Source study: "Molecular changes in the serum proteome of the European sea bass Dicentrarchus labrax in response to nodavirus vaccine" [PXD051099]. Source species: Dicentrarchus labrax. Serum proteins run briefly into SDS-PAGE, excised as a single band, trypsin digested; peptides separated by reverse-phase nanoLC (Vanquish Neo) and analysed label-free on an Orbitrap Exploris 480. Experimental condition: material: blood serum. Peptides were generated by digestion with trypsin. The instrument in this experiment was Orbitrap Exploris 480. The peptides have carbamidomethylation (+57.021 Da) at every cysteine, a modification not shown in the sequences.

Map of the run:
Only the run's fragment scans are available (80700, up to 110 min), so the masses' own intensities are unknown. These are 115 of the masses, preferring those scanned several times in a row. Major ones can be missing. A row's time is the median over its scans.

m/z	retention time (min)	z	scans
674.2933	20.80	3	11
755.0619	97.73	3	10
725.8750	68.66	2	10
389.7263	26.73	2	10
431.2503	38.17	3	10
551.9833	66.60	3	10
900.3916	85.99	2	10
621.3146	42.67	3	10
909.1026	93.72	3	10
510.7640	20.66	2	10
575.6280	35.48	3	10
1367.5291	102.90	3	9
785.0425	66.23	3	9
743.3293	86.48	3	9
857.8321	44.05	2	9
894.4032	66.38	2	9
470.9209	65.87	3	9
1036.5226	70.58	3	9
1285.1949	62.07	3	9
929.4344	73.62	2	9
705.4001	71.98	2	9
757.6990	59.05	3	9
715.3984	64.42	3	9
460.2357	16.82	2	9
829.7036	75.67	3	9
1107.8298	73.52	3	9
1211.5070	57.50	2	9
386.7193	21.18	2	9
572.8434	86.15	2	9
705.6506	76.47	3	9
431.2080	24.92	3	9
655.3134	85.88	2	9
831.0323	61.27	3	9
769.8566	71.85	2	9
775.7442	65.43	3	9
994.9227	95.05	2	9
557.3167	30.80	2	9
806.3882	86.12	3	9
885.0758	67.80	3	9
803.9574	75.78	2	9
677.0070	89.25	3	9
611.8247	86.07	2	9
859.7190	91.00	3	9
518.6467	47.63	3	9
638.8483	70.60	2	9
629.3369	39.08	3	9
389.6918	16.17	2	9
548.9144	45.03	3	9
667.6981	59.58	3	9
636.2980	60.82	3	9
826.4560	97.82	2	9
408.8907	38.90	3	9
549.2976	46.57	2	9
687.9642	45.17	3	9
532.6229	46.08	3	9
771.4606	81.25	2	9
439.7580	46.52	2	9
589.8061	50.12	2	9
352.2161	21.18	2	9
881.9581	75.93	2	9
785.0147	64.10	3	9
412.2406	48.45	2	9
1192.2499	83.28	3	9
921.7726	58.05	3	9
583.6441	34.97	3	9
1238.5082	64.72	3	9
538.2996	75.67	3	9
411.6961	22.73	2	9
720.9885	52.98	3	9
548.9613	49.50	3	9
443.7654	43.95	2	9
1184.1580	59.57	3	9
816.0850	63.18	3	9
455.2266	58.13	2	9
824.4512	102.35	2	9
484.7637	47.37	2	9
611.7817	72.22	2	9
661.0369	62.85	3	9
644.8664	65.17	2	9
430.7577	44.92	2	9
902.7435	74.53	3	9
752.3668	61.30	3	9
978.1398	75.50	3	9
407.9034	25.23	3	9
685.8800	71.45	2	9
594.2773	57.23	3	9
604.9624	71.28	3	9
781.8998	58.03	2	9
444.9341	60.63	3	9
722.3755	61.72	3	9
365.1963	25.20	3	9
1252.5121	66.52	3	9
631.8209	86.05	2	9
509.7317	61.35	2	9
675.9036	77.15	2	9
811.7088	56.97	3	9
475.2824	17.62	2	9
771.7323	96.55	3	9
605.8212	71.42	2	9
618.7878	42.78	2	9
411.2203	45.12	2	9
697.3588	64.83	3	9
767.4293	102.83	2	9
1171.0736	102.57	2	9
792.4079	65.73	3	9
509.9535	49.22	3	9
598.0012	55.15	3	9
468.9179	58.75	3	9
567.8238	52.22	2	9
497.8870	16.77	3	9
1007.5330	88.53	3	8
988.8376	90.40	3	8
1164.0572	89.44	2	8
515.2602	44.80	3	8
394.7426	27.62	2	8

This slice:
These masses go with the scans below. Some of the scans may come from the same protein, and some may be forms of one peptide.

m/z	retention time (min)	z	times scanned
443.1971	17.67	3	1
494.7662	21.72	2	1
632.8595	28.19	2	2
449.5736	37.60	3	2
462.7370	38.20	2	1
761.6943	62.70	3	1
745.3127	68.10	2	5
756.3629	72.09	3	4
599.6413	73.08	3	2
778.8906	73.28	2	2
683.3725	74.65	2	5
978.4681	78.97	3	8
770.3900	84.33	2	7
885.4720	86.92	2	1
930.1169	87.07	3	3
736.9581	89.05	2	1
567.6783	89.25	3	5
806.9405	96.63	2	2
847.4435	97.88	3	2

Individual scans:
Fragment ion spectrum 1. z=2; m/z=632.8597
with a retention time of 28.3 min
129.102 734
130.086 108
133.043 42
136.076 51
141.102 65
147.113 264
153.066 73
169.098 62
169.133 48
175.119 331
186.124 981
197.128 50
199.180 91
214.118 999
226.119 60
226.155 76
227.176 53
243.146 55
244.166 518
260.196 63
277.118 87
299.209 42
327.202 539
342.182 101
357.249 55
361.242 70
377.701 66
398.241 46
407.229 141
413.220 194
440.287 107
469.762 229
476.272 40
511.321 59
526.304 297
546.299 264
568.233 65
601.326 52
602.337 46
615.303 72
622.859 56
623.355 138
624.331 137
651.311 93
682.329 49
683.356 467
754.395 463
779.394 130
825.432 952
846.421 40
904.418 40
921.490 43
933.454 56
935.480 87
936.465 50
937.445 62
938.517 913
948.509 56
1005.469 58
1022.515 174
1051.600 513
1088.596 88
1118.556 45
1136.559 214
What it could be: {"NVIIAAHGNSLR": "very strong, 99%"}
Protein: Phosphoglycerate mutase (pgam2, A0A8P4GI10)
Labelled peaks:
129.102 734 (none)
130.086 108 (none)
133.043 42 (none)
136.076 51 (none)
141.102 65 (none)
147.113 264 (none)
153.066 73 (none)
169.098 62 (none)
169.133 48 (none)
175.119 331 (y1)
186.124 981 (a2)
197.128 50 (none)
199.180 91 (int II-CO)
214.118 999 (b2)
226.119 60 (none)
226.155 76 (none)
227.176 53 (int II)
243.146 55 (none)
244.166 518 (none)
260.196 63 (none)
277.118 87 (none)
299.209 42 (a3)
327.202 539 (b3)
342.182 101 (y6++)
357.249 55 (none)
361.242 70 (none)
377.701 66 (y7++)
398.241 46 (none)
407.229 141 (none)
413.220 194 (y8++)
440.287 107 (b4)
469.762 229 (y9++)
476.272 40 (none)
511.321 59 (b5)
526.304 297 (y10++)
546.299 264 (y5)
568.233 65 (none)
601.326 52 (none)
602.337 46 (none)
615.303 72 (none)
622.859 56 (none)
623.355 138 (none)
624.331 137 (none)
651.311 93 (none)
682.329 49 (none)
683.356 467 (y6)
754.395 463 (y7)
779.394 130 (none)
825.432 952 (y8)
846.421 40 (none)
904.418 40 (none)
921.490 43 (y9-NH3)
933.454 56 (none)
935.480 87 (none)
936.465 50 (none)
937.445 62 (none)
938.517 913 (y9)
948.509 56 (none)
1005.469 58 (none)
1022.515 174 (none)
1051.600 513 (y10)
1088.596 88 (none)
1118.556 45 (none)
1136.559 214 (none)

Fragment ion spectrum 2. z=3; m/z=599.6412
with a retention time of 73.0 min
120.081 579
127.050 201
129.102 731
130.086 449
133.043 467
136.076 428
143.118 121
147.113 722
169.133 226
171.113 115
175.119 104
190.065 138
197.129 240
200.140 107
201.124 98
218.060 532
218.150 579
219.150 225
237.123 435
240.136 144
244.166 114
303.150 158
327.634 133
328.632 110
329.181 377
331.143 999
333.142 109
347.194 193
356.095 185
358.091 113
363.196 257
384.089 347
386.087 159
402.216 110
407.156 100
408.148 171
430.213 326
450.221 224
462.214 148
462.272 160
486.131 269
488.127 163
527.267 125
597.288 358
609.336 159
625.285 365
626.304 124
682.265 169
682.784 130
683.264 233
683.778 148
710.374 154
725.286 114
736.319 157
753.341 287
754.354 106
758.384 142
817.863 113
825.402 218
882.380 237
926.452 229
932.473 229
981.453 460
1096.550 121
What it could be: {"EKLQAMGLTDLFSSEK": "very strong, 99%"}
Protein: Antithrombin-III (serpinc1, A0A8P4GC31)
Labelled peaks:
120.081 579 (Imm-F)
127.050 201 (none)
129.102 731 (y1-H2O)
130.086 449 (y1-NH3)
133.043 467 (none)
136.076 428 (none)
143.118 121 (none)
147.113 722 (y1)
169.133 226 (none)
171.113 115 (none)
175.119 104 (none)
190.065 138 (none)
197.129 240 (none)
200.140 107 (none)
201.124 98 (none)
218.060 532 (none)
218.150 579 (none)
219.150 225 (none)
237.123 435 (none)
240.136 144 (b2-H2O)
244.166 114 (none)
303.150 158 (none)
327.634 133 (none)
328.632 110 (none)
329.181 377 (none)
331.143 999 (int QAM)
333.142 109 (none)
347.194 193 (none)
356.095 185 (none)
358.091 113 (none)
363.196 257 (none)
384.089 347 (none)
386.087 159 (none)
402.216 110 (none)
407.156 100 (none)
408.148 171 (none)
430.213 326 (none)
450.221 224 (y4)
462.214 148 (none)
462.272 160 (none)
486.131 269 (none)
488.127 163 (none)
527.267 125 (none)
597.288 358 (y5)
609.336 159 (none)
625.285 365 (none)
626.304 124 (none)
682.265 169 (none)
682.784 130 (none)
683.264 233 (none)
683.778 148 (none)
710.374 154 (y6)
725.286 114 (none)
736.319 157 (none)
753.341 287 (none)
754.354 106 (none)
758.384 142 (b7)
817.863 113 (none)
825.402 218 (y7)
882.380 237 (none)
926.452 229 (y8)
932.473 229 (none)
981.453 460 (none)
1096.550 121 (y10)

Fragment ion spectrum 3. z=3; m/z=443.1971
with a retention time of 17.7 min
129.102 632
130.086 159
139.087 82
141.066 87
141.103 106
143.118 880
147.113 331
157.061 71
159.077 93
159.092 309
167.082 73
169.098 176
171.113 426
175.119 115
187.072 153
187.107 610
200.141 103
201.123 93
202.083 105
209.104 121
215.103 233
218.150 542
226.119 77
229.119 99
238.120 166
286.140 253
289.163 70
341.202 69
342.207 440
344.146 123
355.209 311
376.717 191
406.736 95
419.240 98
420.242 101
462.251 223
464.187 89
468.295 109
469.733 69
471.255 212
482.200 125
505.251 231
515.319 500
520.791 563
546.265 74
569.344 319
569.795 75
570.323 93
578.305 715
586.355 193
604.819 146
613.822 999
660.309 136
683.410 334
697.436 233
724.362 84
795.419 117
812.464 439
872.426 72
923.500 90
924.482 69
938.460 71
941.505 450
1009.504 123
What it could be: {"HGESAWNQENR": "strong, 90%"}
Protein: Phosphoglycerate mutase (pgam2, A0A8P4GI10)
Labelled peaks:
129.102 632 (none)
130.086 159 (none)
139.087 82 (none)
141.066 87 (none)
141.103 106 (none)
143.118 880 (none)
147.113 331 (none)
157.061 71 (none)
159.077 93 (none)
159.092 309 (Imm-W)
167.082 73 (none)
169.098 176 (none)
171.113 426 (none)
175.119 115 (y1)
187.072 153 (none)
187.107 610 (none)
200.141 103 (none)
201.123 93 (none)
202.083 105 (none)
209.104 121 (none)
215.103 233 (none)
218.150 542 (none)
226.119 77 (none)
229.119 99 (none)
238.120 166 (none)
286.140 253 (none)
289.163 70 (y2)
341.202 69 (none)
342.207 440 (none)
344.146 123 (none)
355.209 311 (none)
376.717 191 (none)
406.736 95 (none)
419.240 98 (none)
420.242 101 (none)
462.251 223 (none)
464.187 89 (b5-H2O)
468.295 109 (none)
469.733 69 (none)
471.255 212 (none)
482.200 125 (b5)
505.251 231 (none)
515.319 500 (none)
520.791 563 (none)
546.265 74 (y4)
569.344 319 (none)
569.795 75 (none)
570.323 93 (none)
578.305 715 (none)
586.355 193 (none)
604.819 146 (none)
613.822 999 (none)
660.309 136 (y5)
683.410 334 (none)
697.436 233 (none)
724.362 84 (none)
795.419 117 (none)
812.464 439 (none)
872.426 72 (none)
923.500 90 (none)
924.482 69 (none)
938.460 71 (none)
941.505 450 (none)
1009.504 123 (none)
Another precursor seems to contribute: VADVEDKTIHAK, 3+, precursor 442.57. Ions: y1 147.113, b2 171.113, y2 218.150, b3 286.140, y3 355.209, y4 468.295, y5 569.344, y6 697.436, y7 812.464, y8 941.505

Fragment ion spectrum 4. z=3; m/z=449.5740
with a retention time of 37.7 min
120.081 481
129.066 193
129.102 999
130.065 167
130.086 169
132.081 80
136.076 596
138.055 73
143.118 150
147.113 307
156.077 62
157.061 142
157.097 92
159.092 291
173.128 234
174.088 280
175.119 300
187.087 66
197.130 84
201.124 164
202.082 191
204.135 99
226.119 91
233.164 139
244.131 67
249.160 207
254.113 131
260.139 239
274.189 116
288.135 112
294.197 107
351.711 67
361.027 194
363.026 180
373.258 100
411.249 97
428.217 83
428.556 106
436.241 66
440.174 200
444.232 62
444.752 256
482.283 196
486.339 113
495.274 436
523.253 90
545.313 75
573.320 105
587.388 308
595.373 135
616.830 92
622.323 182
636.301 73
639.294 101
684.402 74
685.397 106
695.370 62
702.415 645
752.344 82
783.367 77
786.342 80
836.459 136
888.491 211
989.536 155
What it could be: no reliable match

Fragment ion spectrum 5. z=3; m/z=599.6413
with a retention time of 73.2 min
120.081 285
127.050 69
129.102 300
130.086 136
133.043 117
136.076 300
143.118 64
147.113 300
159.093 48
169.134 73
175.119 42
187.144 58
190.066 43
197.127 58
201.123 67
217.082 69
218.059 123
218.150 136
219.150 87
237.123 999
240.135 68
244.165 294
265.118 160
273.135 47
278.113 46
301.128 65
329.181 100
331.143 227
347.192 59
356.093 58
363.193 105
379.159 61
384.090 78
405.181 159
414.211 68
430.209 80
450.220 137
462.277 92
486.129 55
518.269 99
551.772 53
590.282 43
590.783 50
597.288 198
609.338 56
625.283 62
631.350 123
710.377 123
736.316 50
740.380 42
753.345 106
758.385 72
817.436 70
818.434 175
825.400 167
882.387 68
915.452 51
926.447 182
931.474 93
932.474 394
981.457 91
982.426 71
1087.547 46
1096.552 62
Same precursor as scan 2 and at about the same time. The peaks in common include that scan's b7, y1, y4, y5, y6, y7, y8 and y10.
What it could be: {"EKLQAMGLTDLFSSEK": "very strong, 99%"}
Protein: Antithrombin-III (serpinc1, A0A8P4GC31)
Labelled peaks:
120.081 285 (Imm-F)
127.050 69 (none)
129.102 300 (y1-H2O)
130.086 136 (y1-NH3)
133.043 117 (none)
136.076 300 (none)
143.118 64 (none)
147.113 300 (y1)
159.093 48 (none)
169.134 73 (none)
175.119 42 (none)
187.144 58 (none)
190.066 43 (none)
197.127 58 (none)
201.123 67 (none)
217.082 69 (none)
218.059 123 (none)
218.150 136 (none)
219.150 87 (none)
237.123 999 (none)
240.135 68 (b2-H2O)
244.165 294 (none)
265.118 160 (none)
273.135 47 (none)
278.113 46 (none)
301.128 65 (none)
329.181 100 (none)
331.143 227 (int QAM)
347.192 59 (none)
356.093 58 (none)
363.193 105 (none)
379.159 61 (none)
384.090 78 (none)
405.181 159 (none)
414.211 68 (none)
430.209 80 (none)
450.220 137 (y4)
462.277 92 (none)
486.129 55 (none)
518.269 99 (none)
551.772 53 (none)
590.282 43 (none)
590.783 50 (none)
597.288 198 (y5)
609.338 56 (none)
625.283 62 (none)
631.350 123 (none)
710.377 123 (y6)
736.316 50 (none)
740.380 42 (b7-H2O)
753.345 106 (none)
758.385 72 (b7)
817.436 70 (none)
818.434 175 (none)
825.400 167 (y7)
882.387 68 (none)
915.452 51 (none)
926.447 182 (y8)
931.474 93 (none)
932.474 394 (none)
981.457 91 (none)
982.426 71 (none)
1087.547 46 (b10)
1096.552 62 (y10)

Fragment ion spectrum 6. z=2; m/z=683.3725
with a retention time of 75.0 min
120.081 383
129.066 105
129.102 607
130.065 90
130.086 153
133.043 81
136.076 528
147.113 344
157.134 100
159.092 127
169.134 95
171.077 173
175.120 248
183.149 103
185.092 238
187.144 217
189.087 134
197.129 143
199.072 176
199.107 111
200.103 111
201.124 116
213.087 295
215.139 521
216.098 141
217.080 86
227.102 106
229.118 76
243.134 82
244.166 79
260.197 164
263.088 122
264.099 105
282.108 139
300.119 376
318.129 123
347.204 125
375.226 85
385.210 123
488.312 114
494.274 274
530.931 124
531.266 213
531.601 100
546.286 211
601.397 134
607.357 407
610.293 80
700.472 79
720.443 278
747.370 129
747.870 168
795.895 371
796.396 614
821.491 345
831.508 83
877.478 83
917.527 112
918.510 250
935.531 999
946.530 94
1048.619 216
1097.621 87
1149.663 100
What it could be: {"ESTINTLLFTAR": "very strong, 99%"}
Protein: Antithrombin-III (serpinc1, A0A8P4GC31)
Labelled peaks:
120.081 383 (Imm-F)
129.066 105 (none)
129.102 607 (none)
130.065 90 (none)
130.086 153 (none)
133.043 81 (none)
136.076 528 (none)
147.113 344 (none)
157.134 100 (none)
159.092 127 (none)
169.134 95 (none)
171.077 173 (none)
175.120 248 (y1)
183.149 103 (none)
185.092 238 (none)
187.144 217 (none)
189.087 134 (a2)
197.129 143 (none)
199.072 176 (b2-H2O)
199.107 111 (none)
200.103 111 (none)
201.124 116 (none)
213.087 295 (none)
215.139 521 (none)
216.098 141 (none)
217.080 86 (b2)
227.102 106 (none)
229.118 76 (none)
243.134 82 (none)
244.166 79 (none)
260.197 164 (none)
263.088 122 (none)
264.099 105 (none)
282.108 139 (none)
300.119 376 (b3-H2O)
318.129 123 (b3)
347.204 125 (y3)
375.226 85 (none)
385.210 123 (none)
488.312 114 (none)
494.274 274 (y4)
530.931 124 (none)
531.266 213 (none)
531.601 100 (none)
546.286 211 (none)
601.397 134 (none)
607.357 407 (y5)
610.293 80 (none)
700.472 79 (none)
720.443 278 (y6)
747.370 129 (none)
747.870 168 (none)
795.895 371 (none)
796.396 614 (none)
821.491 345 (y7)
831.508 83 (none)
877.478 83 (none)
917.527 112 (y8-H2O)
918.510 250 (y8-NH3)
935.531 999 (y8)
946.530 94 (none)
1048.619 216 (y9)
1097.621 87 (none)
1149.663 100 (y10)

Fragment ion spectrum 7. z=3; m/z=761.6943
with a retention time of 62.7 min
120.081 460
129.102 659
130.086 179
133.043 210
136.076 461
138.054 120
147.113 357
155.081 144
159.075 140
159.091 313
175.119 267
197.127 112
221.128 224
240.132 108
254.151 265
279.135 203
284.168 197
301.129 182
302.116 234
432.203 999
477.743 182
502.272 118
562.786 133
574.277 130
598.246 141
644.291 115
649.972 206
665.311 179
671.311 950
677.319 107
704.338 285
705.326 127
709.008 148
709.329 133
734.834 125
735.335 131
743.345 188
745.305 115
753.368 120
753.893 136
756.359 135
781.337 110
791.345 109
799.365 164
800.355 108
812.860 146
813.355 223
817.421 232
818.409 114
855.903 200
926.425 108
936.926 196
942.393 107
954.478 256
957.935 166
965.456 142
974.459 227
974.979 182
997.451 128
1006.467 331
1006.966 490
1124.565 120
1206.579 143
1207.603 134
What it could be: {"ASLPGM[Oxidation]LEDGGDGLHISDAFHK": "very strong, 99%"}
Protein: Antithrombin-III (serpinc1, A0A8P4GC31)
Labelled peaks:
120.081 460 (Imm-F)
129.102 659 (y1-H2O)
130.086 179 (y1-NH3)
133.043 210 (none)
136.076 461 (none)
138.054 120 (none)
147.113 357 (y1)
155.081 144 (none)
159.075 140 (b2)
159.091 313 (none)
175.119 267 (none)
197.127 112 (none)
221.128 224 (none)
240.132 108 (none)
254.151 265 (b3-H2O)
279.135 203 (none)
284.168 197 (y2)
301.129 182 (none)
302.116 234 (int PGM[Oxidation])
432.203 999 (none)
477.743 182 (y8++)
502.272 118 (y4)
562.786 133 (y10++)
574.277 130 (none)
598.246 141 (none)
644.291 115 (none)
649.972 206 (none)
665.311 179 (none)
671.311 950 (y19+++)
677.319 107 (y13++)
704.338 285 (y6)
705.326 127 (none)
709.008 148 (y20+++)
709.329 133 (none)
734.834 125 (y14++)
735.335 131 (y14++ M+1)
743.345 188 (none)
745.305 115 (none)
753.368 120 (none)
753.893 136 (none)
756.359 135 (none)
781.337 110 (none)
791.345 109 (none)
799.365 164 (y15++)
800.355 108 (none)
812.860 146 (none)
813.355 223 (none)
817.421 232 (y7)
818.409 114 (none)
855.903 200 (y16++)
926.425 108 (none)
936.926 196 (none)
942.393 107 (none)
954.478 256 (y8)
957.935 166 (y18++)
965.456 142 (none)
974.459 227 (y19-CH4SO++)
974.979 182 (none)
997.451 128 (y19-H2O++)
1006.467 331 (y19++)
1006.966 490 (y19++ M+1)
1124.565 120 (y10)
1206.579 143 (none)
1207.603 134 (none)

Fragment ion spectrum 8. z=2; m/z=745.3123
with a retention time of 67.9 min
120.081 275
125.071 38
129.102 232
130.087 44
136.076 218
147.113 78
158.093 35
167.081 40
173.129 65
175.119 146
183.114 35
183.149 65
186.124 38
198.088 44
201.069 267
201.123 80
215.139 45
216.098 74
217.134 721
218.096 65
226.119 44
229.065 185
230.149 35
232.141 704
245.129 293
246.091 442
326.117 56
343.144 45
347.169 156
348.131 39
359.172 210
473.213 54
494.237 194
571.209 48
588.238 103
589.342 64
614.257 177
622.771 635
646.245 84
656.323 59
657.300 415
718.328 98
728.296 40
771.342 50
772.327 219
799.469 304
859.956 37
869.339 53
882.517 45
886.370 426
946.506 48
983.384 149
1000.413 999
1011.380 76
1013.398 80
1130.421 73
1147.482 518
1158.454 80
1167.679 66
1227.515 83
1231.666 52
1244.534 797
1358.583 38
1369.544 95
What it could be: unknown

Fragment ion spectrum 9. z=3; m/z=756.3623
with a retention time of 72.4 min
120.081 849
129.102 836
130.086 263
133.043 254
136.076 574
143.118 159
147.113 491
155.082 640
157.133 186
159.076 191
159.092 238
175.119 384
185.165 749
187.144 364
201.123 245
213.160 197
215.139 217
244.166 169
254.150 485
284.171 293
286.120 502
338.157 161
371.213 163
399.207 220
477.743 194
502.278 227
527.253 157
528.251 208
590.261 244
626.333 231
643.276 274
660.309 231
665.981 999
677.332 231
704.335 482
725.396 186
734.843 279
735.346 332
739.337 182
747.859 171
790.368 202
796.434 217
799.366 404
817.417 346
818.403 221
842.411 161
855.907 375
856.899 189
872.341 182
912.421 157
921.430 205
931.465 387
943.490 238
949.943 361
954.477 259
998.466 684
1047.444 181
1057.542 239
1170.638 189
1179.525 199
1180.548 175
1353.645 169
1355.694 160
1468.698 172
Against scan 7, this peptide measures about 16.00 Da lighter. Recurring here: scan 7's y6, y7, y8, y8++, y13++, y14++, y15++ and y16++. Shifted by that mass, divided by the ion's charge: that scan's y18++ to 949.943, y19++ to 998.466, y19+++ to 665.981.
What it could be: {"ASLPGMLEDGGDGLHISDAFHK": "very strong, 99%"}
Protein: Antithrombin-III (serpinc1, A0A8P4GC31)
Labelled peaks:
120.081 849 (Imm-F)
129.102 836 (y1-H2O)
130.086 263 (y1-NH3)
133.043 254 (none)
136.076 574 (none)
143.118 159 (none)
147.113 491 (y1)
155.082 640 (none)
157.133 186 (none)
159.076 191 (b2)
159.092 238 (none)
175.119 384 (none)
185.165 749 (none)
187.144 364 (none)
201.123 245 (none)
213.160 197 (none)
215.139 217 (none)
244.166 169 (a3)
254.150 485 (b3-H2O)
284.171 293 (y2)
286.120 502 (int PGM)
338.157 161 (none)
371.213 163 (none)
399.207 220 (int LPGM)
477.743 194 (y8++)
502.278 227 (y4)
527.253 157 (none)
528.251 208 (int PGMLE)
590.261 244 (none)
626.333 231 (none)
643.276 274 (int PGMLED)
660.309 231 (none)
665.981 999 (y19+++)
677.332 231 (y13++)
704.335 482 (y6)
725.396 186 (none)
734.843 279 (y14++)
735.346 332 (y14++ M+1)
739.337 182 (none)
747.859 171 (none)
790.368 202 (y15-H2O++)
796.434 217 (none)
799.366 404 (y15++)
817.417 346 (y7)
818.403 221 (none)
842.411 161 (none)
855.907 375 (y16++)
856.899 189 (none)
872.341 182 (none)
912.421 157 (y17-H2O++)
921.430 205 (y17++)
931.465 387 (none)
943.490 238 (none)
949.943 361 (y18++)
954.477 259 (y8)
998.466 684 (y19++)
1047.444 181 (none)
1057.542 239 (none)
1170.638 189 (none)
1179.525 199 (none)
1180.548 175 (none)
1353.645 169 (y13)
1355.694 160 (none)
1468.698 172 (y14)

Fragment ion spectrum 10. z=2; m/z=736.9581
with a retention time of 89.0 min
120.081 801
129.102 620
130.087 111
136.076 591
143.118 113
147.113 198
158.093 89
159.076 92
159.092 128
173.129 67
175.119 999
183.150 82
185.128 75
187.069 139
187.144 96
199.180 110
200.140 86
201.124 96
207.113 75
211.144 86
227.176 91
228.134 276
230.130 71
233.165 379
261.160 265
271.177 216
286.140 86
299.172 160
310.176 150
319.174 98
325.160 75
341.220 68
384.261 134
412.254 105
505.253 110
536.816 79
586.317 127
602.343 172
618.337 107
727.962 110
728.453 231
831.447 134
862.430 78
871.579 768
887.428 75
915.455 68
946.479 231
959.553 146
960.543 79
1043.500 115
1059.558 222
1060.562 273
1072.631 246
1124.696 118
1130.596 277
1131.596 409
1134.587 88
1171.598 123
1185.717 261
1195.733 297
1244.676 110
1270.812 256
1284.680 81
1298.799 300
What it could be: {"FLANRPFLLLIR": "very strong, 99%"}
Protein: Antithrombin-III (serpinc1, A0A8P4GC31)
Labelled peaks:
120.081 801 (Imm-F)
129.102 620 (none)
130.087 111 (none)
136.076 591 (none)
143.118 113 (none)
147.113 198 (none)
158.093 89 (y1-NH3)
159.076 92 (none)
159.092 128 (none)
173.129 67 (none)
175.119 999 (y1)
183.150 82 (none)
185.128 75 (int LA)
187.069 139 (none)
187.144 96 (none)
199.180 110 (int LL-CO)
200.140 86 (none)
201.124 96 (none)
207.113 75 (none)
211.144 86 (none)
227.176 91 (int LL)
228.134 276 (none)
230.130 71 (none)
233.165 379 (a2)
261.160 265 (b2)
271.177 216 (y2-NH3)
286.140 86 (none)
299.172 160 (int LAN)
310.176 150 (none)
319.174 98 (none)
325.160 75 (none)
341.220 68 (none)
384.261 134 (y3-NH3)
412.254 105 (none)
505.253 110 (none)
536.816 79 (b9++)
586.317 127 (none)
602.343 172 (b5)
618.337 107 (none)
727.962 110 (prec-H2O++)
728.453 231 (prec-NH3++)
831.447 134 (none)
862.430 78 (none)
871.579 768 (y7)
887.428 75 (none)
915.455 68 (none)
946.479 231 (none)
959.553 146 (b8)
960.543 79 (none)
1043.500 115 (none)
1059.558 222 (none)
1060.562 273 (none)
1072.631 246 (b9)
1124.696 118 (y9-NH3)
1130.596 277 (none)
1131.596 409 (none)
1134.587 88 (none)
1171.598 123 (none)
1185.717 261 (b10)
1195.733 297 (y10-NH3)
1244.676 110 (none)
1270.812 256 (a11)
1284.680 81 (none)
1298.799 300 (b11)

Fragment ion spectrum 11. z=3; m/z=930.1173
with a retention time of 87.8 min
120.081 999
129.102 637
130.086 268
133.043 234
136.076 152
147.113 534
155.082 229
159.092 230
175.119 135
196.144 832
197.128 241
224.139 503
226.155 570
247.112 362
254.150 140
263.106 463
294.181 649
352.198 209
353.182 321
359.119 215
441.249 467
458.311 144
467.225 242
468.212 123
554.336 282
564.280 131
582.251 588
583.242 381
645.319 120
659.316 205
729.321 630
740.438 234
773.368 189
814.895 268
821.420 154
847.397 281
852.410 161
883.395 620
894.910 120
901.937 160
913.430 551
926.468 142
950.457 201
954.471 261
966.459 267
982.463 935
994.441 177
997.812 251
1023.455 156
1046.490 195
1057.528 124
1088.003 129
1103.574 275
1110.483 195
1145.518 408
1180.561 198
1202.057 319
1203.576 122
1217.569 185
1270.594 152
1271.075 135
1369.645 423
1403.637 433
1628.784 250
What it could be: no reliable match

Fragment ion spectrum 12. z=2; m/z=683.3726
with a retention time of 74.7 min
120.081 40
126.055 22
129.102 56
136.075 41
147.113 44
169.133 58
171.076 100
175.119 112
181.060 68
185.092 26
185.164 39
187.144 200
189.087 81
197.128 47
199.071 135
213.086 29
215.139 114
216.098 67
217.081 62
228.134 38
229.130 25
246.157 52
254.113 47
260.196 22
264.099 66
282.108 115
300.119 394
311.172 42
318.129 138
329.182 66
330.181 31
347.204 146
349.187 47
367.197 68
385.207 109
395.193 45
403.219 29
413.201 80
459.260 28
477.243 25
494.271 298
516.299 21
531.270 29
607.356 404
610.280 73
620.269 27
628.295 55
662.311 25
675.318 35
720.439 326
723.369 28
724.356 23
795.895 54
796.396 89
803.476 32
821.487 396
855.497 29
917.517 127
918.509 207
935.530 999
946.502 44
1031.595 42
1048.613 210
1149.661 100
Same precursor as scan 6 and at about the same time. Recurring here: that scan's y3, y4, y5, y6, y7, y8, y9 and y10.
What it could be: {"ESTINTLLFTAR": "very strong, 99%"}
Protein: Antithrombin-III (serpinc1, A0A8P4GC31)
Labelled peaks:
120.081 40 (Imm-F)
126.055 22 (none)
129.102 56 (none)
136.075 41 (none)
147.113 44 (none)
169.133 58 (none)
171.076 100 (none)
175.119 112 (y1)
181.060 68 (none)
185.092 26 (none)
185.164 39 (none)
187.144 200 (int TI-CO)
189.087 81 (a2)
197.128 47 (int TI-H2O)
199.071 135 (b2-H2O)
213.086 29 (none)
215.139 114 (int TI)
216.098 67 (int NT)
217.081 62 (b2)
228.134 38 (int IN)
229.130 25 (y2-NH3)
246.157 52 (y2)
254.113 47 (none)
260.196 22 (none)
264.099 66 (none)
282.108 115 (none)
300.119 394 (b3-H2O)
311.172 42 (int TIN-H2O)
318.129 138 (b3)
329.182 66 (int TIN)
330.181 31 (y3-NH3)
347.204 146 (y3)
349.187 47 (none)
367.197 68 (none)
385.207 109 (none)
395.193 45 (none)
403.219 29 (none)
413.201 80 (b4-H2O)
459.260 28 (y8-H2O++)
477.243 25 (y4-NH3)
494.271 298 (y4)
516.299 21 (y9-NH3++)
531.270 29 (none)
607.356 404 (y5)
610.280 73 (none)
620.269 27 (none)
628.295 55 (b6-H2O)
662.311 25 (none)
675.318 35 (none)
720.439 326 (y6)
723.369 28 (none)
724.356 23 (none)
795.895 54 (none)
796.396 89 (none)
803.476 32 (y7-H2O)
821.487 396 (y7)
855.497 29 (none)
917.517 127 (y8-H2O)
918.509 207 (y8-NH3)
935.530 999 (y8)
946.502 44 (none)
1031.595 42 (y9-NH3)
1048.613 210 (y9)
1149.661 100 (y10)

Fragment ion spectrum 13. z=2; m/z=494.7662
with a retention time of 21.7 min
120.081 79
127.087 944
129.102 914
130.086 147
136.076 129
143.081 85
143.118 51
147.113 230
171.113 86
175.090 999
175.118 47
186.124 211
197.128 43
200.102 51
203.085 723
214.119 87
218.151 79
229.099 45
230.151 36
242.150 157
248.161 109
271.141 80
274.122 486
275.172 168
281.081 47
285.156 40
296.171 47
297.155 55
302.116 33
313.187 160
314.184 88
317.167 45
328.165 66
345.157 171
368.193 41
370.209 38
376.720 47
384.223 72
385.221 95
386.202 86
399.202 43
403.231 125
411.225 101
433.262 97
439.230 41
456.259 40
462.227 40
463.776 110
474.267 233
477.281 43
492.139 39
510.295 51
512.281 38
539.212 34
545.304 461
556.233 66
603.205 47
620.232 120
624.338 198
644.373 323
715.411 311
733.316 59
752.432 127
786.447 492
What it could be: {"AMAAVAAQGKA": "very strong, 99%"}
Protein: Phosphoglycerate mutase (pgam2, A0A8P4GI10)
Labelled peaks:
120.081 79 (none)
127.087 944 (none)
129.102 914 (none)
130.086 147 (none)
136.076 129 (none)
143.081 85 (int AA)
143.118 51 (int AV-CO)
147.113 230 (none)
171.113 86 (int AV)
175.090 999 (a2)
175.118 47 (none)
186.124 211 (int GK)
197.128 43 (none)
200.102 51 (int AQ)
203.085 723 (b2)
214.119 87 (none)
218.151 79 (y2)
229.099 45 (none)
230.151 36 (none)
242.150 157 (int AAV)
248.161 109 (none)
271.141 80 (int AAQ)
274.122 486 (b3)
275.172 168 (y3)
281.081 47 (none)
285.156 40 (none)
296.171 47 (none)
297.155 55 (none)
302.116 33 (none)
313.187 160 (int AAVA)
314.184 88 (int QGK)
317.167 45 (a4)
328.165 66 (none)
345.157 171 (b4)
368.193 41 (none)
370.209 38 (int VAAQ)
376.720 47 (none)
384.223 72 (none)
385.221 95 (y4-H2O)
386.202 86 (y4-NH3)
399.202 43 (none)
403.231 125 (y4)
411.225 101 (none)
433.262 97 (none)
439.230 41 (none)
456.259 40 (none)
462.227 40 (none)
463.776 110 (none)
474.267 233 (y5)
477.281 43 (none)
492.139 39 (none)
510.295 51 (none)
512.281 38 (none)
539.212 34 (none)
545.304 461 (y6)
556.233 66 (none)
603.205 47 (none)
620.232 120 (none)
624.338 198 (none)
644.373 323 (y7)
715.411 311 (y8)
733.316 59 (none)
752.432 127 (none)
786.447 492 (y9)

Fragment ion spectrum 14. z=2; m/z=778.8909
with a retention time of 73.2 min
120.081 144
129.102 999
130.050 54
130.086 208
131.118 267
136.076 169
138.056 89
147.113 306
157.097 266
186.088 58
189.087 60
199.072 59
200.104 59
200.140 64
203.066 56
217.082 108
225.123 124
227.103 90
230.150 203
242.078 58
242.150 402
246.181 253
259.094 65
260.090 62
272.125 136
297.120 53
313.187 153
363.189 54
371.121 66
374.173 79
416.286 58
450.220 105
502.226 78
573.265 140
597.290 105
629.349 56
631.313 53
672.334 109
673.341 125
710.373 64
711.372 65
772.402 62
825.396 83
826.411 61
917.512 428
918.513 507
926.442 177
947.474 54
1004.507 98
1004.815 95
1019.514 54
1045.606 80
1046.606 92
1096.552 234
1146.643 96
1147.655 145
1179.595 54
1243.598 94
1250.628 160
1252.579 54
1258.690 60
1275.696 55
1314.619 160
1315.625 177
What it could be: {"LQAM[Oxidation]GLTDLFSSEK isolated at M+1": "very strong, 99%"}
Protein: Antithrombin-III (serpinc1, A0A8P4GC31)
Labelled peaks:
120.081 144 (Imm-F)
129.102 999 (y1-H2O)
130.050 54 (none)
130.086 208 (y1-NH3)
131.118 267 (none)
136.076 169 (none)
138.056 89 (none)
147.113 306 (y1)
157.097 266 (none)
186.088 58 (none)
189.087 60 (none)
199.072 59 (none)
200.104 59 (none)
200.140 64 (none)
203.066 56 (none)
217.082 108 (none)
225.123 124 (b2-NH3)
227.103 90 (none)
230.150 203 (none)
242.078 58 (none)
242.150 402 (b2)
246.181 253 (none)
259.094 65 (none)
260.090 62 (none)
272.125 136 (none)
297.120 53 (none)
313.187 153 (b3)
363.189 54 (y3)
371.121 66 (none)
374.173 79 (none)
416.286 58 (none)
450.220 105 (y4)
502.226 78 (none)
573.265 140 (none)
597.290 105 (y5)
629.349 56 (none)
631.313 53 (none)
672.334 109 (none)
673.341 125 (none)
710.373 64 (y6)
711.372 65 (y6 M+1)
772.402 62 (none)
825.396 83 (y7)
826.411 61 (none)
917.512 428 (none)
918.513 507 (none)
926.442 177 (y8)
947.474 54 (none)
1004.507 98 (none)
1004.815 95 (none)
1019.514 54 (none)
1045.606 80 (none)
1046.606 92 (none)
1096.552 234 (y10)
1146.643 96 (none)
1147.655 145 (none)
1179.595 54 (y11-CH4SO)
1243.598 94 (y11)
1250.628 160 (y12-CH4SO)
1252.579 54 (none)
1258.690 60 (none)
1275.696 55 (none)
1314.619 160 (y12)
1315.625 177 (y12 M+1)

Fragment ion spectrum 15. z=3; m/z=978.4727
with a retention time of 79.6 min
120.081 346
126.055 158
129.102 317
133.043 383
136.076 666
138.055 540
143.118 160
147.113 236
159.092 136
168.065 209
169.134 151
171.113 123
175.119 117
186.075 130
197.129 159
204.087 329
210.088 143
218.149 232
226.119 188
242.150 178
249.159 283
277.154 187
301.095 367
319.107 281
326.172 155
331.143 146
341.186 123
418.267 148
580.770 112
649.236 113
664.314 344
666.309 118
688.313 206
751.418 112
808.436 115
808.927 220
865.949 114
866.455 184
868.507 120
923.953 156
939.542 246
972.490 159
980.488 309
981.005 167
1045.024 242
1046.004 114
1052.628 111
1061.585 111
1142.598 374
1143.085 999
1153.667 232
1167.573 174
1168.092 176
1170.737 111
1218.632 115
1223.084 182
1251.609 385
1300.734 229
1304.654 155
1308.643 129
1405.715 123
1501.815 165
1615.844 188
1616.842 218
What it could be: not identified

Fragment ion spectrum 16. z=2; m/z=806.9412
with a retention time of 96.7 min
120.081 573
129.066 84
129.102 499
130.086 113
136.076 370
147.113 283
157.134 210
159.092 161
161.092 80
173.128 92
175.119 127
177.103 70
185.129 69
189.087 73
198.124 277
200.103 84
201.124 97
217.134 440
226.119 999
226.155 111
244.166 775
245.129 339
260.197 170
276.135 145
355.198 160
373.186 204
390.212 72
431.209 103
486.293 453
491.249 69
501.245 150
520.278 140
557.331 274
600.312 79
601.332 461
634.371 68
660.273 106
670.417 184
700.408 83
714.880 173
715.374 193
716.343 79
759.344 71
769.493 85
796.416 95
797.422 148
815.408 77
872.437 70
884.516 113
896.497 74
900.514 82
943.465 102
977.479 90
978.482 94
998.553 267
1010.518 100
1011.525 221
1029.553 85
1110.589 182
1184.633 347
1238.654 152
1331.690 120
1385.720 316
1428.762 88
What it could be: {"ALPFWNDVIAPEIK": "very strong, 99%"}
Protein: Phosphoglycerate mutase (pgam2, A0A8P4GI10)
Labelled peaks:
120.081 573 (Imm-F)
129.066 84 (none)
129.102 499 (y1-H2O)
130.086 113 (y1-NH3)
136.076 370 (none)
147.113 283 (y1)
157.134 210 (a2)
159.092 161 (Imm-W)
161.092 80 (none)
173.128 92 (none)
175.119 127 (none)
177.103 70 (none)
185.129 69 (b2)
189.087 73 (none)
198.124 277 (none)
200.103 84 (none)
201.124 97 (none)
217.134 440 (none)
226.119 999 (none)
226.155 111 (none)
244.166 775 (none)
245.129 339 (none)
260.197 170 (y2)
276.135 145 (none)
355.198 160 (none)
373.186 204 (none)
390.212 72 (none)
431.209 103 (int PFW)
486.293 453 (y4)
491.249 69 (none)
501.245 150 (none)
520.278 140 (none)
557.331 274 (y5)
600.312 79 (none)
601.332 461 (none)
634.371 68 (none)
660.273 106 (none)
670.417 184 (y6)
700.408 83 (none)
714.880 173 (y12++)
715.374 193 (none)
716.343 79 (none)
759.344 71 (int PFWNDV)
769.493 85 (none)
796.416 95 (none)
797.422 148 (none)
815.408 77 (none)
872.437 70 (none)
884.516 113 (y8)
896.497 74 (none)
900.514 82 (none)
943.465 102 (b8)
977.479 90 (none)
978.482 94 (none)
998.553 267 (y9)
1010.518 100 (none)
1011.525 221 (none)
1029.553 85 (none)
1110.589 182 (none)
1184.633 347 (y10)
1238.654 152 (none)
1331.690 120 (y11)
1385.720 316 (none)
1428.762 88 (y12)

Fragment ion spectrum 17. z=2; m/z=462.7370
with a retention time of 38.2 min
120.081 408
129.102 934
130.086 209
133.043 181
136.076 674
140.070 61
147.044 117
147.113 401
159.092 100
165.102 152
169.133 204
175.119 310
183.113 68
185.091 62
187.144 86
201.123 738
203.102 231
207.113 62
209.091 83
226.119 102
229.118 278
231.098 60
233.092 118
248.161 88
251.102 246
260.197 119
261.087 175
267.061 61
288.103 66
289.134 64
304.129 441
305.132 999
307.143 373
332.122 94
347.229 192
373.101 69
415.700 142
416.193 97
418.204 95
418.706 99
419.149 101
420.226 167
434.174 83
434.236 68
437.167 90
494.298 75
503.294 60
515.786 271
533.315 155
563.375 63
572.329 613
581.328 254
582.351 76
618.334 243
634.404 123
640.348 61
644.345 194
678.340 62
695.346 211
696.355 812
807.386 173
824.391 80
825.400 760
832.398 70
What it could be: {"VEDSFSLK": "very strong, 99%"}
Protein: Antithrombin-III (serpinc1, A0A8P4GC31)
Labelled peaks:
120.081 408 (Imm-F)
129.102 934 (y1-H2O)
130.086 209 (y1-NH3)
133.043 181 (none)
136.076 674 (none)
140.070 61 (none)
147.044 117 (none)
147.113 401 (y1)
159.092 100 (none)
165.102 152 (none)
169.133 204 (none)
175.119 310 (none)
183.113 68 (none)
185.091 62 (none)
187.144 86 (none)
201.123 738 (a2)
203.102 231 (none)
207.113 62 (none)
209.091 83 (none)
226.119 102 (none)
229.118 278 (b2)
231.098 60 (none)
233.092 118 (none)
248.161 88 (none)
251.102 246 (none)
260.197 119 (y2)
261.087 175 (none)
267.061 61 (none)
288.103 66 (none)
289.134 64 (none)
304.129 441 (none)
305.132 999 (none)
307.143 373 (none)
332.122 94 (none)
347.229 192 (y3)
373.101 69 (none)
415.700 142 (none)
416.193 97 (none)
418.204 95 (none)
418.706 99 (none)
419.149 101 (none)
420.226 167 (none)
434.174 83 (none)
434.236 68 (none)
437.167 90 (int DSFS)
494.298 75 (y4)
503.294 60 (none)
515.786 271 (none)
533.315 155 (none)
563.375 63 (none)
572.329 613 (none)
581.328 254 (y5)
582.351 76 (none)
618.334 243 (none)
634.404 123 (none)
640.348 61 (none)
644.345 194 (none)
678.340 62 (y6-H2O)
695.346 211 (none)
696.355 812 (y6)
807.386 173 (y7-H2O)
824.391 80 (none)
825.400 760 (y7)
832.398 70 (none)

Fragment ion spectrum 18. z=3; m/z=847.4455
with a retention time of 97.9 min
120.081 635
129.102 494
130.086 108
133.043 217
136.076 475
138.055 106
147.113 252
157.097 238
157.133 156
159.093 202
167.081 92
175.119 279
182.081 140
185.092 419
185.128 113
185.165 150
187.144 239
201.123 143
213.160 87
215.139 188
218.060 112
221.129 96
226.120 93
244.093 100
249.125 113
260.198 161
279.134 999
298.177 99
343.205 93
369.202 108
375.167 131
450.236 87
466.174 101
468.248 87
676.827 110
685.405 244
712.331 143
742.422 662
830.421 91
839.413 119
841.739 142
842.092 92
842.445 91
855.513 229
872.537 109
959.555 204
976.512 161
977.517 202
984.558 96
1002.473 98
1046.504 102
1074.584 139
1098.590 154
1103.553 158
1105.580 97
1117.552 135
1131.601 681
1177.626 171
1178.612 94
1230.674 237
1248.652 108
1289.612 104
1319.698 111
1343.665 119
What it could be: none found
Several fragments fit a peptide of similar m/z: FTGCVGDSGSLNAAVLK, 2+, precursor 848.42. Ions: y1 147.113, b2 249.125, y2 260.198, b4 466.174, y10 959.555, y11 1074.584, y12 1131.601, y13 1230.674

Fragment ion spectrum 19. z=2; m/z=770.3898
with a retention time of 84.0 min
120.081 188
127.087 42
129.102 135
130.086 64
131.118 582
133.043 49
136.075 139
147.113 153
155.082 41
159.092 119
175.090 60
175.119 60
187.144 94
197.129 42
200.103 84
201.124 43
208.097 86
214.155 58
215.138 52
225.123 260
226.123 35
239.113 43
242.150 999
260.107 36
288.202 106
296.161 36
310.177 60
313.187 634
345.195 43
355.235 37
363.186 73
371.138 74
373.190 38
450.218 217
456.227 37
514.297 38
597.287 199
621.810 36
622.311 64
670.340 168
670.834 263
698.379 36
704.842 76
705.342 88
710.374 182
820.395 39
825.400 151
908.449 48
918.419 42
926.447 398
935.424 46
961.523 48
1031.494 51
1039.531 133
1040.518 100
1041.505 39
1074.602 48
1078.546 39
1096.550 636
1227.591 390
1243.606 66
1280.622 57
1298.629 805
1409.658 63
Against scan 2, the neutral mass is about 257.14 Da lighter. Shared peaks include that scan's y1, y4, y5, y6, y7, y8 and y10.
What it could be: {"LQAMGLTDLFSSEK": "very strong, 99%"}
Protein: Antithrombin-III (serpinc1, A0A8P4GC31)
Labelled peaks:
120.081 188 (Imm-F)
127.087 42 (none)
129.102 135 (y1-H2O)
130.086 64 (y1-NH3)
131.118 582 (none)
133.043 49 (none)
136.075 139 (none)
147.113 153 (y1)
155.082 41 (none)
159.092 119 (none)
175.090 60 (none)
175.119 60 (none)
187.144 94 (int LT-CO)
197.129 42 (int LT-H2O)
200.103 84 (int QA)
201.124 43 (none)
208.097 86 (none)
214.155 58 (a2)
215.138 52 (int LT)
225.123 260 (b2-NH3)
226.123 35 (none)
239.113 43 (none)
242.150 999 (b2)
260.107 36 (int AMG)
288.202 106 (none)
296.161 36 (b3-NH3)
310.177 60 (none)
313.187 634 (b3)
345.195 43 (none)
355.235 37 (none)
363.186 73 (y3)
371.138 74 (none)
373.190 38 (int AMGL)
450.218 217 (y4)
456.227 37 (none)
514.297 38 (none)
597.287 199 (y5)
621.810 36 (none)
622.311 64 (none)
670.340 168 (none)
670.834 263 (none)
698.379 36 (none)
704.842 76 (y13-H2O++)
705.342 88 (y13-H2O++ M+1)
710.374 182 (y6)
820.395 39 (none)
825.400 151 (y7)
908.449 48 (none)
918.419 42 (none)
926.447 398 (y8)
935.424 46 (none)
961.523 48 (none)
1031.494 51 (none)
1039.531 133 (y9)
1040.518 100 (none)
1041.505 39 (none)
1074.602 48 (none)
1078.546 39 (y10-H2O)
1096.550 636 (y10)
1227.591 390 (y11)
1243.606 66 (none)
1280.622 57 (y12-H2O)
1298.629 805 (y12)
1409.658 63 (y13-NH3)

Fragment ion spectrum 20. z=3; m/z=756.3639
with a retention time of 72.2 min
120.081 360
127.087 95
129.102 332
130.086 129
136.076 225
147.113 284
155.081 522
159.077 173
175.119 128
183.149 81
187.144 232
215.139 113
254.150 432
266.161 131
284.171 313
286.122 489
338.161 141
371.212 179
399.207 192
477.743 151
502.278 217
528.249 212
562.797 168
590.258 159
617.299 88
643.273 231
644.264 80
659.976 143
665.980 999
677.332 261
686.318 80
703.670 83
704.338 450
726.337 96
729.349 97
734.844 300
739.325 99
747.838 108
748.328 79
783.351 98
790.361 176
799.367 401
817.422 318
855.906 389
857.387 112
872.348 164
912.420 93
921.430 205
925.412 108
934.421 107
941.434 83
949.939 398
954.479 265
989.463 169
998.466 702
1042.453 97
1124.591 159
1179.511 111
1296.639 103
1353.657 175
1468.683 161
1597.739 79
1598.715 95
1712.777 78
Same precursor as scan 9 and at about the same time. Recurring here: scan 9's y14, y14++, y15++, y16++, y17++, y18++, y19++ and y19+++.
What it could be: {"ASLPGMLEDGGDGLHISDAFHK": "very strong, 99%"}
Protein: Antithrombin-III (serpinc1, A0A8P4GC31)
Labelled peaks:
120.081 360 (Imm-F)
127.087 95 (int PG-CO)
129.102 332 (y1-H2O)
130.086 129 (y1-NH3)
136.076 225 (none)
147.113 284 (y1)
155.081 522 (int PG)
159.077 173 (b2)
175.119 128 (none)
183.149 81 (none)
187.144 232 (none)
215.139 113 (none)
254.150 432 (b3-H2O)
266.161 131 (y2-H2O)
284.171 313 (y2)
286.122 489 (int PGM)
338.161 141 (none)
371.212 179 (none)
399.207 192 (int LPGM)
477.743 151 (y8++)
502.278 217 (y4)
528.249 212 (int PGMLE)
562.797 168 (y10++)
590.258 159 (none)
617.299 88 (y5)
643.273 231 (int PGMLED)
644.264 80 (none)
659.976 143 (none)
665.980 999 (y19+++)
677.332 261 (y13++)
686.318 80 (none)
703.670 83 (y20+++)
704.338 450 (y6)
726.337 96 (y14-NH3++)
729.349 97 (none)
734.844 300 (y14++)
739.325 99 (none)
747.838 108 (none)
748.328 79 (none)
783.351 98 (none)
790.361 176 (y15-H2O++)
799.367 401 (y15++)
817.422 318 (y7)
855.906 389 (y16++)
857.387 112 (none)
872.348 164 (none)
912.420 93 (y17-H2O++)
921.430 205 (y17++)
925.412 108 (none)
934.421 107 (none)
941.434 83 (y18-NH3++)
949.939 398 (y18++)
954.479 265 (y8)
989.463 169 (y19-H2O++)
998.466 702 (y19++)
1042.453 97 (none)
1124.591 159 (y10)
1179.511 111 (none)
1296.639 103 (y12)
1353.657 175 (y13)
1468.683 161 (y14)
1597.739 79 (y15)
1598.715 95 (none)
1712.777 78 (none)

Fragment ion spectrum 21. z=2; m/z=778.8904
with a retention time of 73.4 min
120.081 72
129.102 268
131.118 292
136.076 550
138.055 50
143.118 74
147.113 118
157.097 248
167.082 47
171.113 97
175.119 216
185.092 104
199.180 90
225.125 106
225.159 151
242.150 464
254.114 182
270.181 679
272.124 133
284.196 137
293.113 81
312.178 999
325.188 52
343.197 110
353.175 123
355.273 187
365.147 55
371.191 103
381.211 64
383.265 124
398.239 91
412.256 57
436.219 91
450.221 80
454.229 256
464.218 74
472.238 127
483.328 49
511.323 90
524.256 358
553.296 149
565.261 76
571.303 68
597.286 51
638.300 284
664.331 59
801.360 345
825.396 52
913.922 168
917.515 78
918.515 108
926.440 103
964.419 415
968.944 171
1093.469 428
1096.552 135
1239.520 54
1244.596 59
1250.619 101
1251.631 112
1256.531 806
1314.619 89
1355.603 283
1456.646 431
What it could be: {"LQAM[Oxidation]GLTDLFSSEK isolated at M+1": "strong, 85%"}
Protein: Antithrombin-III (serpinc1, A0A8P4GC31)
Labelled peaks:
120.081 72 (Imm-F)
129.102 268 (y1-H2O)
131.118 292 (none)
136.076 550 (none)
138.055 50 (none)
143.118 74 (none)
147.113 118 (y1)
157.097 248 (none)
167.082 47 (none)
171.113 97 (none)
175.119 216 (none)
185.092 104 (none)
199.180 90 (none)
225.125 106 (b2-NH3)
225.159 151 (none)
242.150 464 (b2)
254.114 182 (none)
270.181 679 (none)
272.124 133 (none)
284.196 137 (none)
293.113 81 (none)
312.178 999 (none)
325.188 52 (none)
343.197 110 (none)
353.175 123 (none)
355.273 187 (none)
365.147 55 (none)
371.191 103 (none)
381.211 64 (none)
383.265 124 (none)
398.239 91 (none)
412.256 57 (none)
436.219 91 (none)
450.221 80 (y4)
454.229 256 (none)
464.218 74 (none)
472.238 127 (none)
483.328 49 (none)
511.323 90 (none)
524.256 358 (none)
553.296 149 (none)
565.261 76 (none)
571.303 68 (none)
597.286 51 (y5)
638.300 284 (none)
664.331 59 (none)
801.360 345 (none)
825.396 52 (y7)
913.922 168 (none)
917.515 78 (none)
918.515 108 (none)
926.440 103 (y8)
964.419 415 (none)
968.944 171 (none)
1093.469 428 (none)
1096.552 135 (y10)
1239.520 54 (none)
1244.596 59 (none)
1250.619 101 (y12-CH4SO)
1251.631 112 (y12-CH4SO M+1)
1256.531 806 (none)
1314.619 89 (y12)
1355.603 283 (none)
1456.646 431 (none)

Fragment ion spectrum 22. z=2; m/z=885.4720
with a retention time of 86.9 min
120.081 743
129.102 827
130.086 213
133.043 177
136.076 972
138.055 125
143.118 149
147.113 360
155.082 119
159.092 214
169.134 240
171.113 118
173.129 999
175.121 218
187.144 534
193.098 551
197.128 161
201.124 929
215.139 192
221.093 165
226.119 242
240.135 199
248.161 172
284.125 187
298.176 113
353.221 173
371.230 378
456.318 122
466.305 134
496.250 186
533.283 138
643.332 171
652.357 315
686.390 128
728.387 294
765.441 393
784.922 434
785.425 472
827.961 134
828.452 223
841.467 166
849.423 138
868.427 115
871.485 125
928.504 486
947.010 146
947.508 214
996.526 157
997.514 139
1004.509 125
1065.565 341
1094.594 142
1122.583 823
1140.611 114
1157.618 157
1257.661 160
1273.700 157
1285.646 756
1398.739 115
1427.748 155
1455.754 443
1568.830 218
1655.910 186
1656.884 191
What it could be: unassigned

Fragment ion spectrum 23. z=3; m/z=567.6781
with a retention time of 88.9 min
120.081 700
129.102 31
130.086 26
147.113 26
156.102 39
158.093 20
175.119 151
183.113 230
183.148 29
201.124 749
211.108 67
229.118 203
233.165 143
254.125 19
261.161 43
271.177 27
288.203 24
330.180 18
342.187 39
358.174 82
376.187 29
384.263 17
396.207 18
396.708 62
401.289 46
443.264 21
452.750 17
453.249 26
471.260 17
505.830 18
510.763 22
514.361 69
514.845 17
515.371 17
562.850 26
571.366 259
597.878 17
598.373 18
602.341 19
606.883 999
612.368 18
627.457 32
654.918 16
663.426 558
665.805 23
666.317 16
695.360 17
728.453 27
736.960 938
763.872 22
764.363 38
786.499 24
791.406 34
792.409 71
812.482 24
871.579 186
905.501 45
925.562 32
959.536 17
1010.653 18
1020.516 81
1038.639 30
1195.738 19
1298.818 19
What it could be: {"EVFLANRPFLLLIR": "very strong, 99%"}
Protein: Antithrombin-III (serpinc1, A0A8P4GC31)
Labelled peaks:
120.081 700 (Imm-F)
129.102 31 (none)
130.086 26 (none)
147.113 26 (none)
156.102 39 (none)
158.093 20 (y1-NH3)
175.119 151 (y1)
183.113 230 (none)
183.148 29 (none)
201.124 749 (a2)
211.108 67 (b2-H2O)
229.118 203 (b2)
233.165 143 (int FL-CO)
254.125 19 (none)
261.161 43 (int FL)
271.177 27 (y2-NH3)
288.203 24 (y2)
330.180 18 (none)
342.187 39 (int ANR)
358.174 82 (b3-H2O)
376.187 29 (b3)
384.263 17 (y3-NH3)
396.207 18 (none)
396.708 62 (none)
401.289 46 (y3)
443.264 21 (none)
452.750 17 (none)
453.249 26 (none)
471.260 17 (b4-H2O)
505.830 18 (y8-NH3++)
510.763 22 (none)
514.361 69 (none)
514.845 17 (none)
515.371 17 (none)
562.850 26 (y9-NH3++)
571.366 259 (y9++)
597.878 17 (none)
598.373 18 (y10-NH3++)
602.341 19 (none)
606.883 999 (y10++)
612.368 18 (none)
627.457 32 (y5)
654.918 16 (y11-NH3++)
663.426 558 (y11++)
665.805 23 (none)
666.317 16 (none)
695.360 17 (none)
728.453 27 (y12-NH3++)
736.960 938 (y12++)
763.872 22 (none)
764.363 38 (none)
786.499 24 (y13++)
791.406 34 (none)
792.409 71 (none)
812.482 24 (none)
871.579 186 (y7)
905.501 45 (none)
925.562 32 (none)
959.536 17 (none)
1010.653 18 (y8-NH3)
1020.516 81 (none)
1038.639 30 (none)
1195.738 19 (y10-NH3)
1298.818 19 (none)

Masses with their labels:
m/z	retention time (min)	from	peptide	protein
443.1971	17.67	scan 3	HGESAWNQENR	pgam2
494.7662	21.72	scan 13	AMAAVAAQGKA	pgam2
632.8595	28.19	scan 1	NVIIAAHGNSLR	pgam2
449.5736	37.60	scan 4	unassigned	-
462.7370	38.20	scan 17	VEDSFSLK	serpinc1
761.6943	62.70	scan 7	ASLPGM[Oxidation]LEDGGDGLHISDAFHK	serpinc1
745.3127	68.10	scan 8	unassigned	-
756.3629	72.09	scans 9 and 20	ASLPGMLEDGGDGLHISDAFHK	serpinc1
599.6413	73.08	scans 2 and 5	EKLQAMGLTDLFSSEK	serpinc1
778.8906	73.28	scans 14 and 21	LQAM[Oxidation]GLTDLFSSEK isolated at M+1	serpinc1
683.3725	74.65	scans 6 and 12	ESTINTLLFTAR	serpinc1
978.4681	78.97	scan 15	unassigned	-
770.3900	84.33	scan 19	LQAMGLTDLFSSEK	serpinc1
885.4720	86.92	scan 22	unassigned	-
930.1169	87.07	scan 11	unassigned	-
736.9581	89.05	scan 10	FLANRPFLLLIR	serpinc1
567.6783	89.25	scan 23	EVFLANRPFLLLIR	serpinc1
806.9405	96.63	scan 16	ALPFWNDVIAPEIK	pgam2
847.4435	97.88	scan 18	unassigned	-

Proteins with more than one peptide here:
- Scans 1, 3, 13 and 16: 4 peptides of Phosphoglycerate mutase (pgam2, A0A8P4GI10). These scans cover residues 12-22, 164-177, 181-192 and 243-253 of its 255 residues.
- Scans 2, 5, 6, 7, 9, 10, 12, 14, 17, 19, 20, 21 and 23: 7 peptides of Antithrombin-III (serpinc1, A0A8P4GC31). These scans cover residues 346-391 and 421-446 of its 453 residues.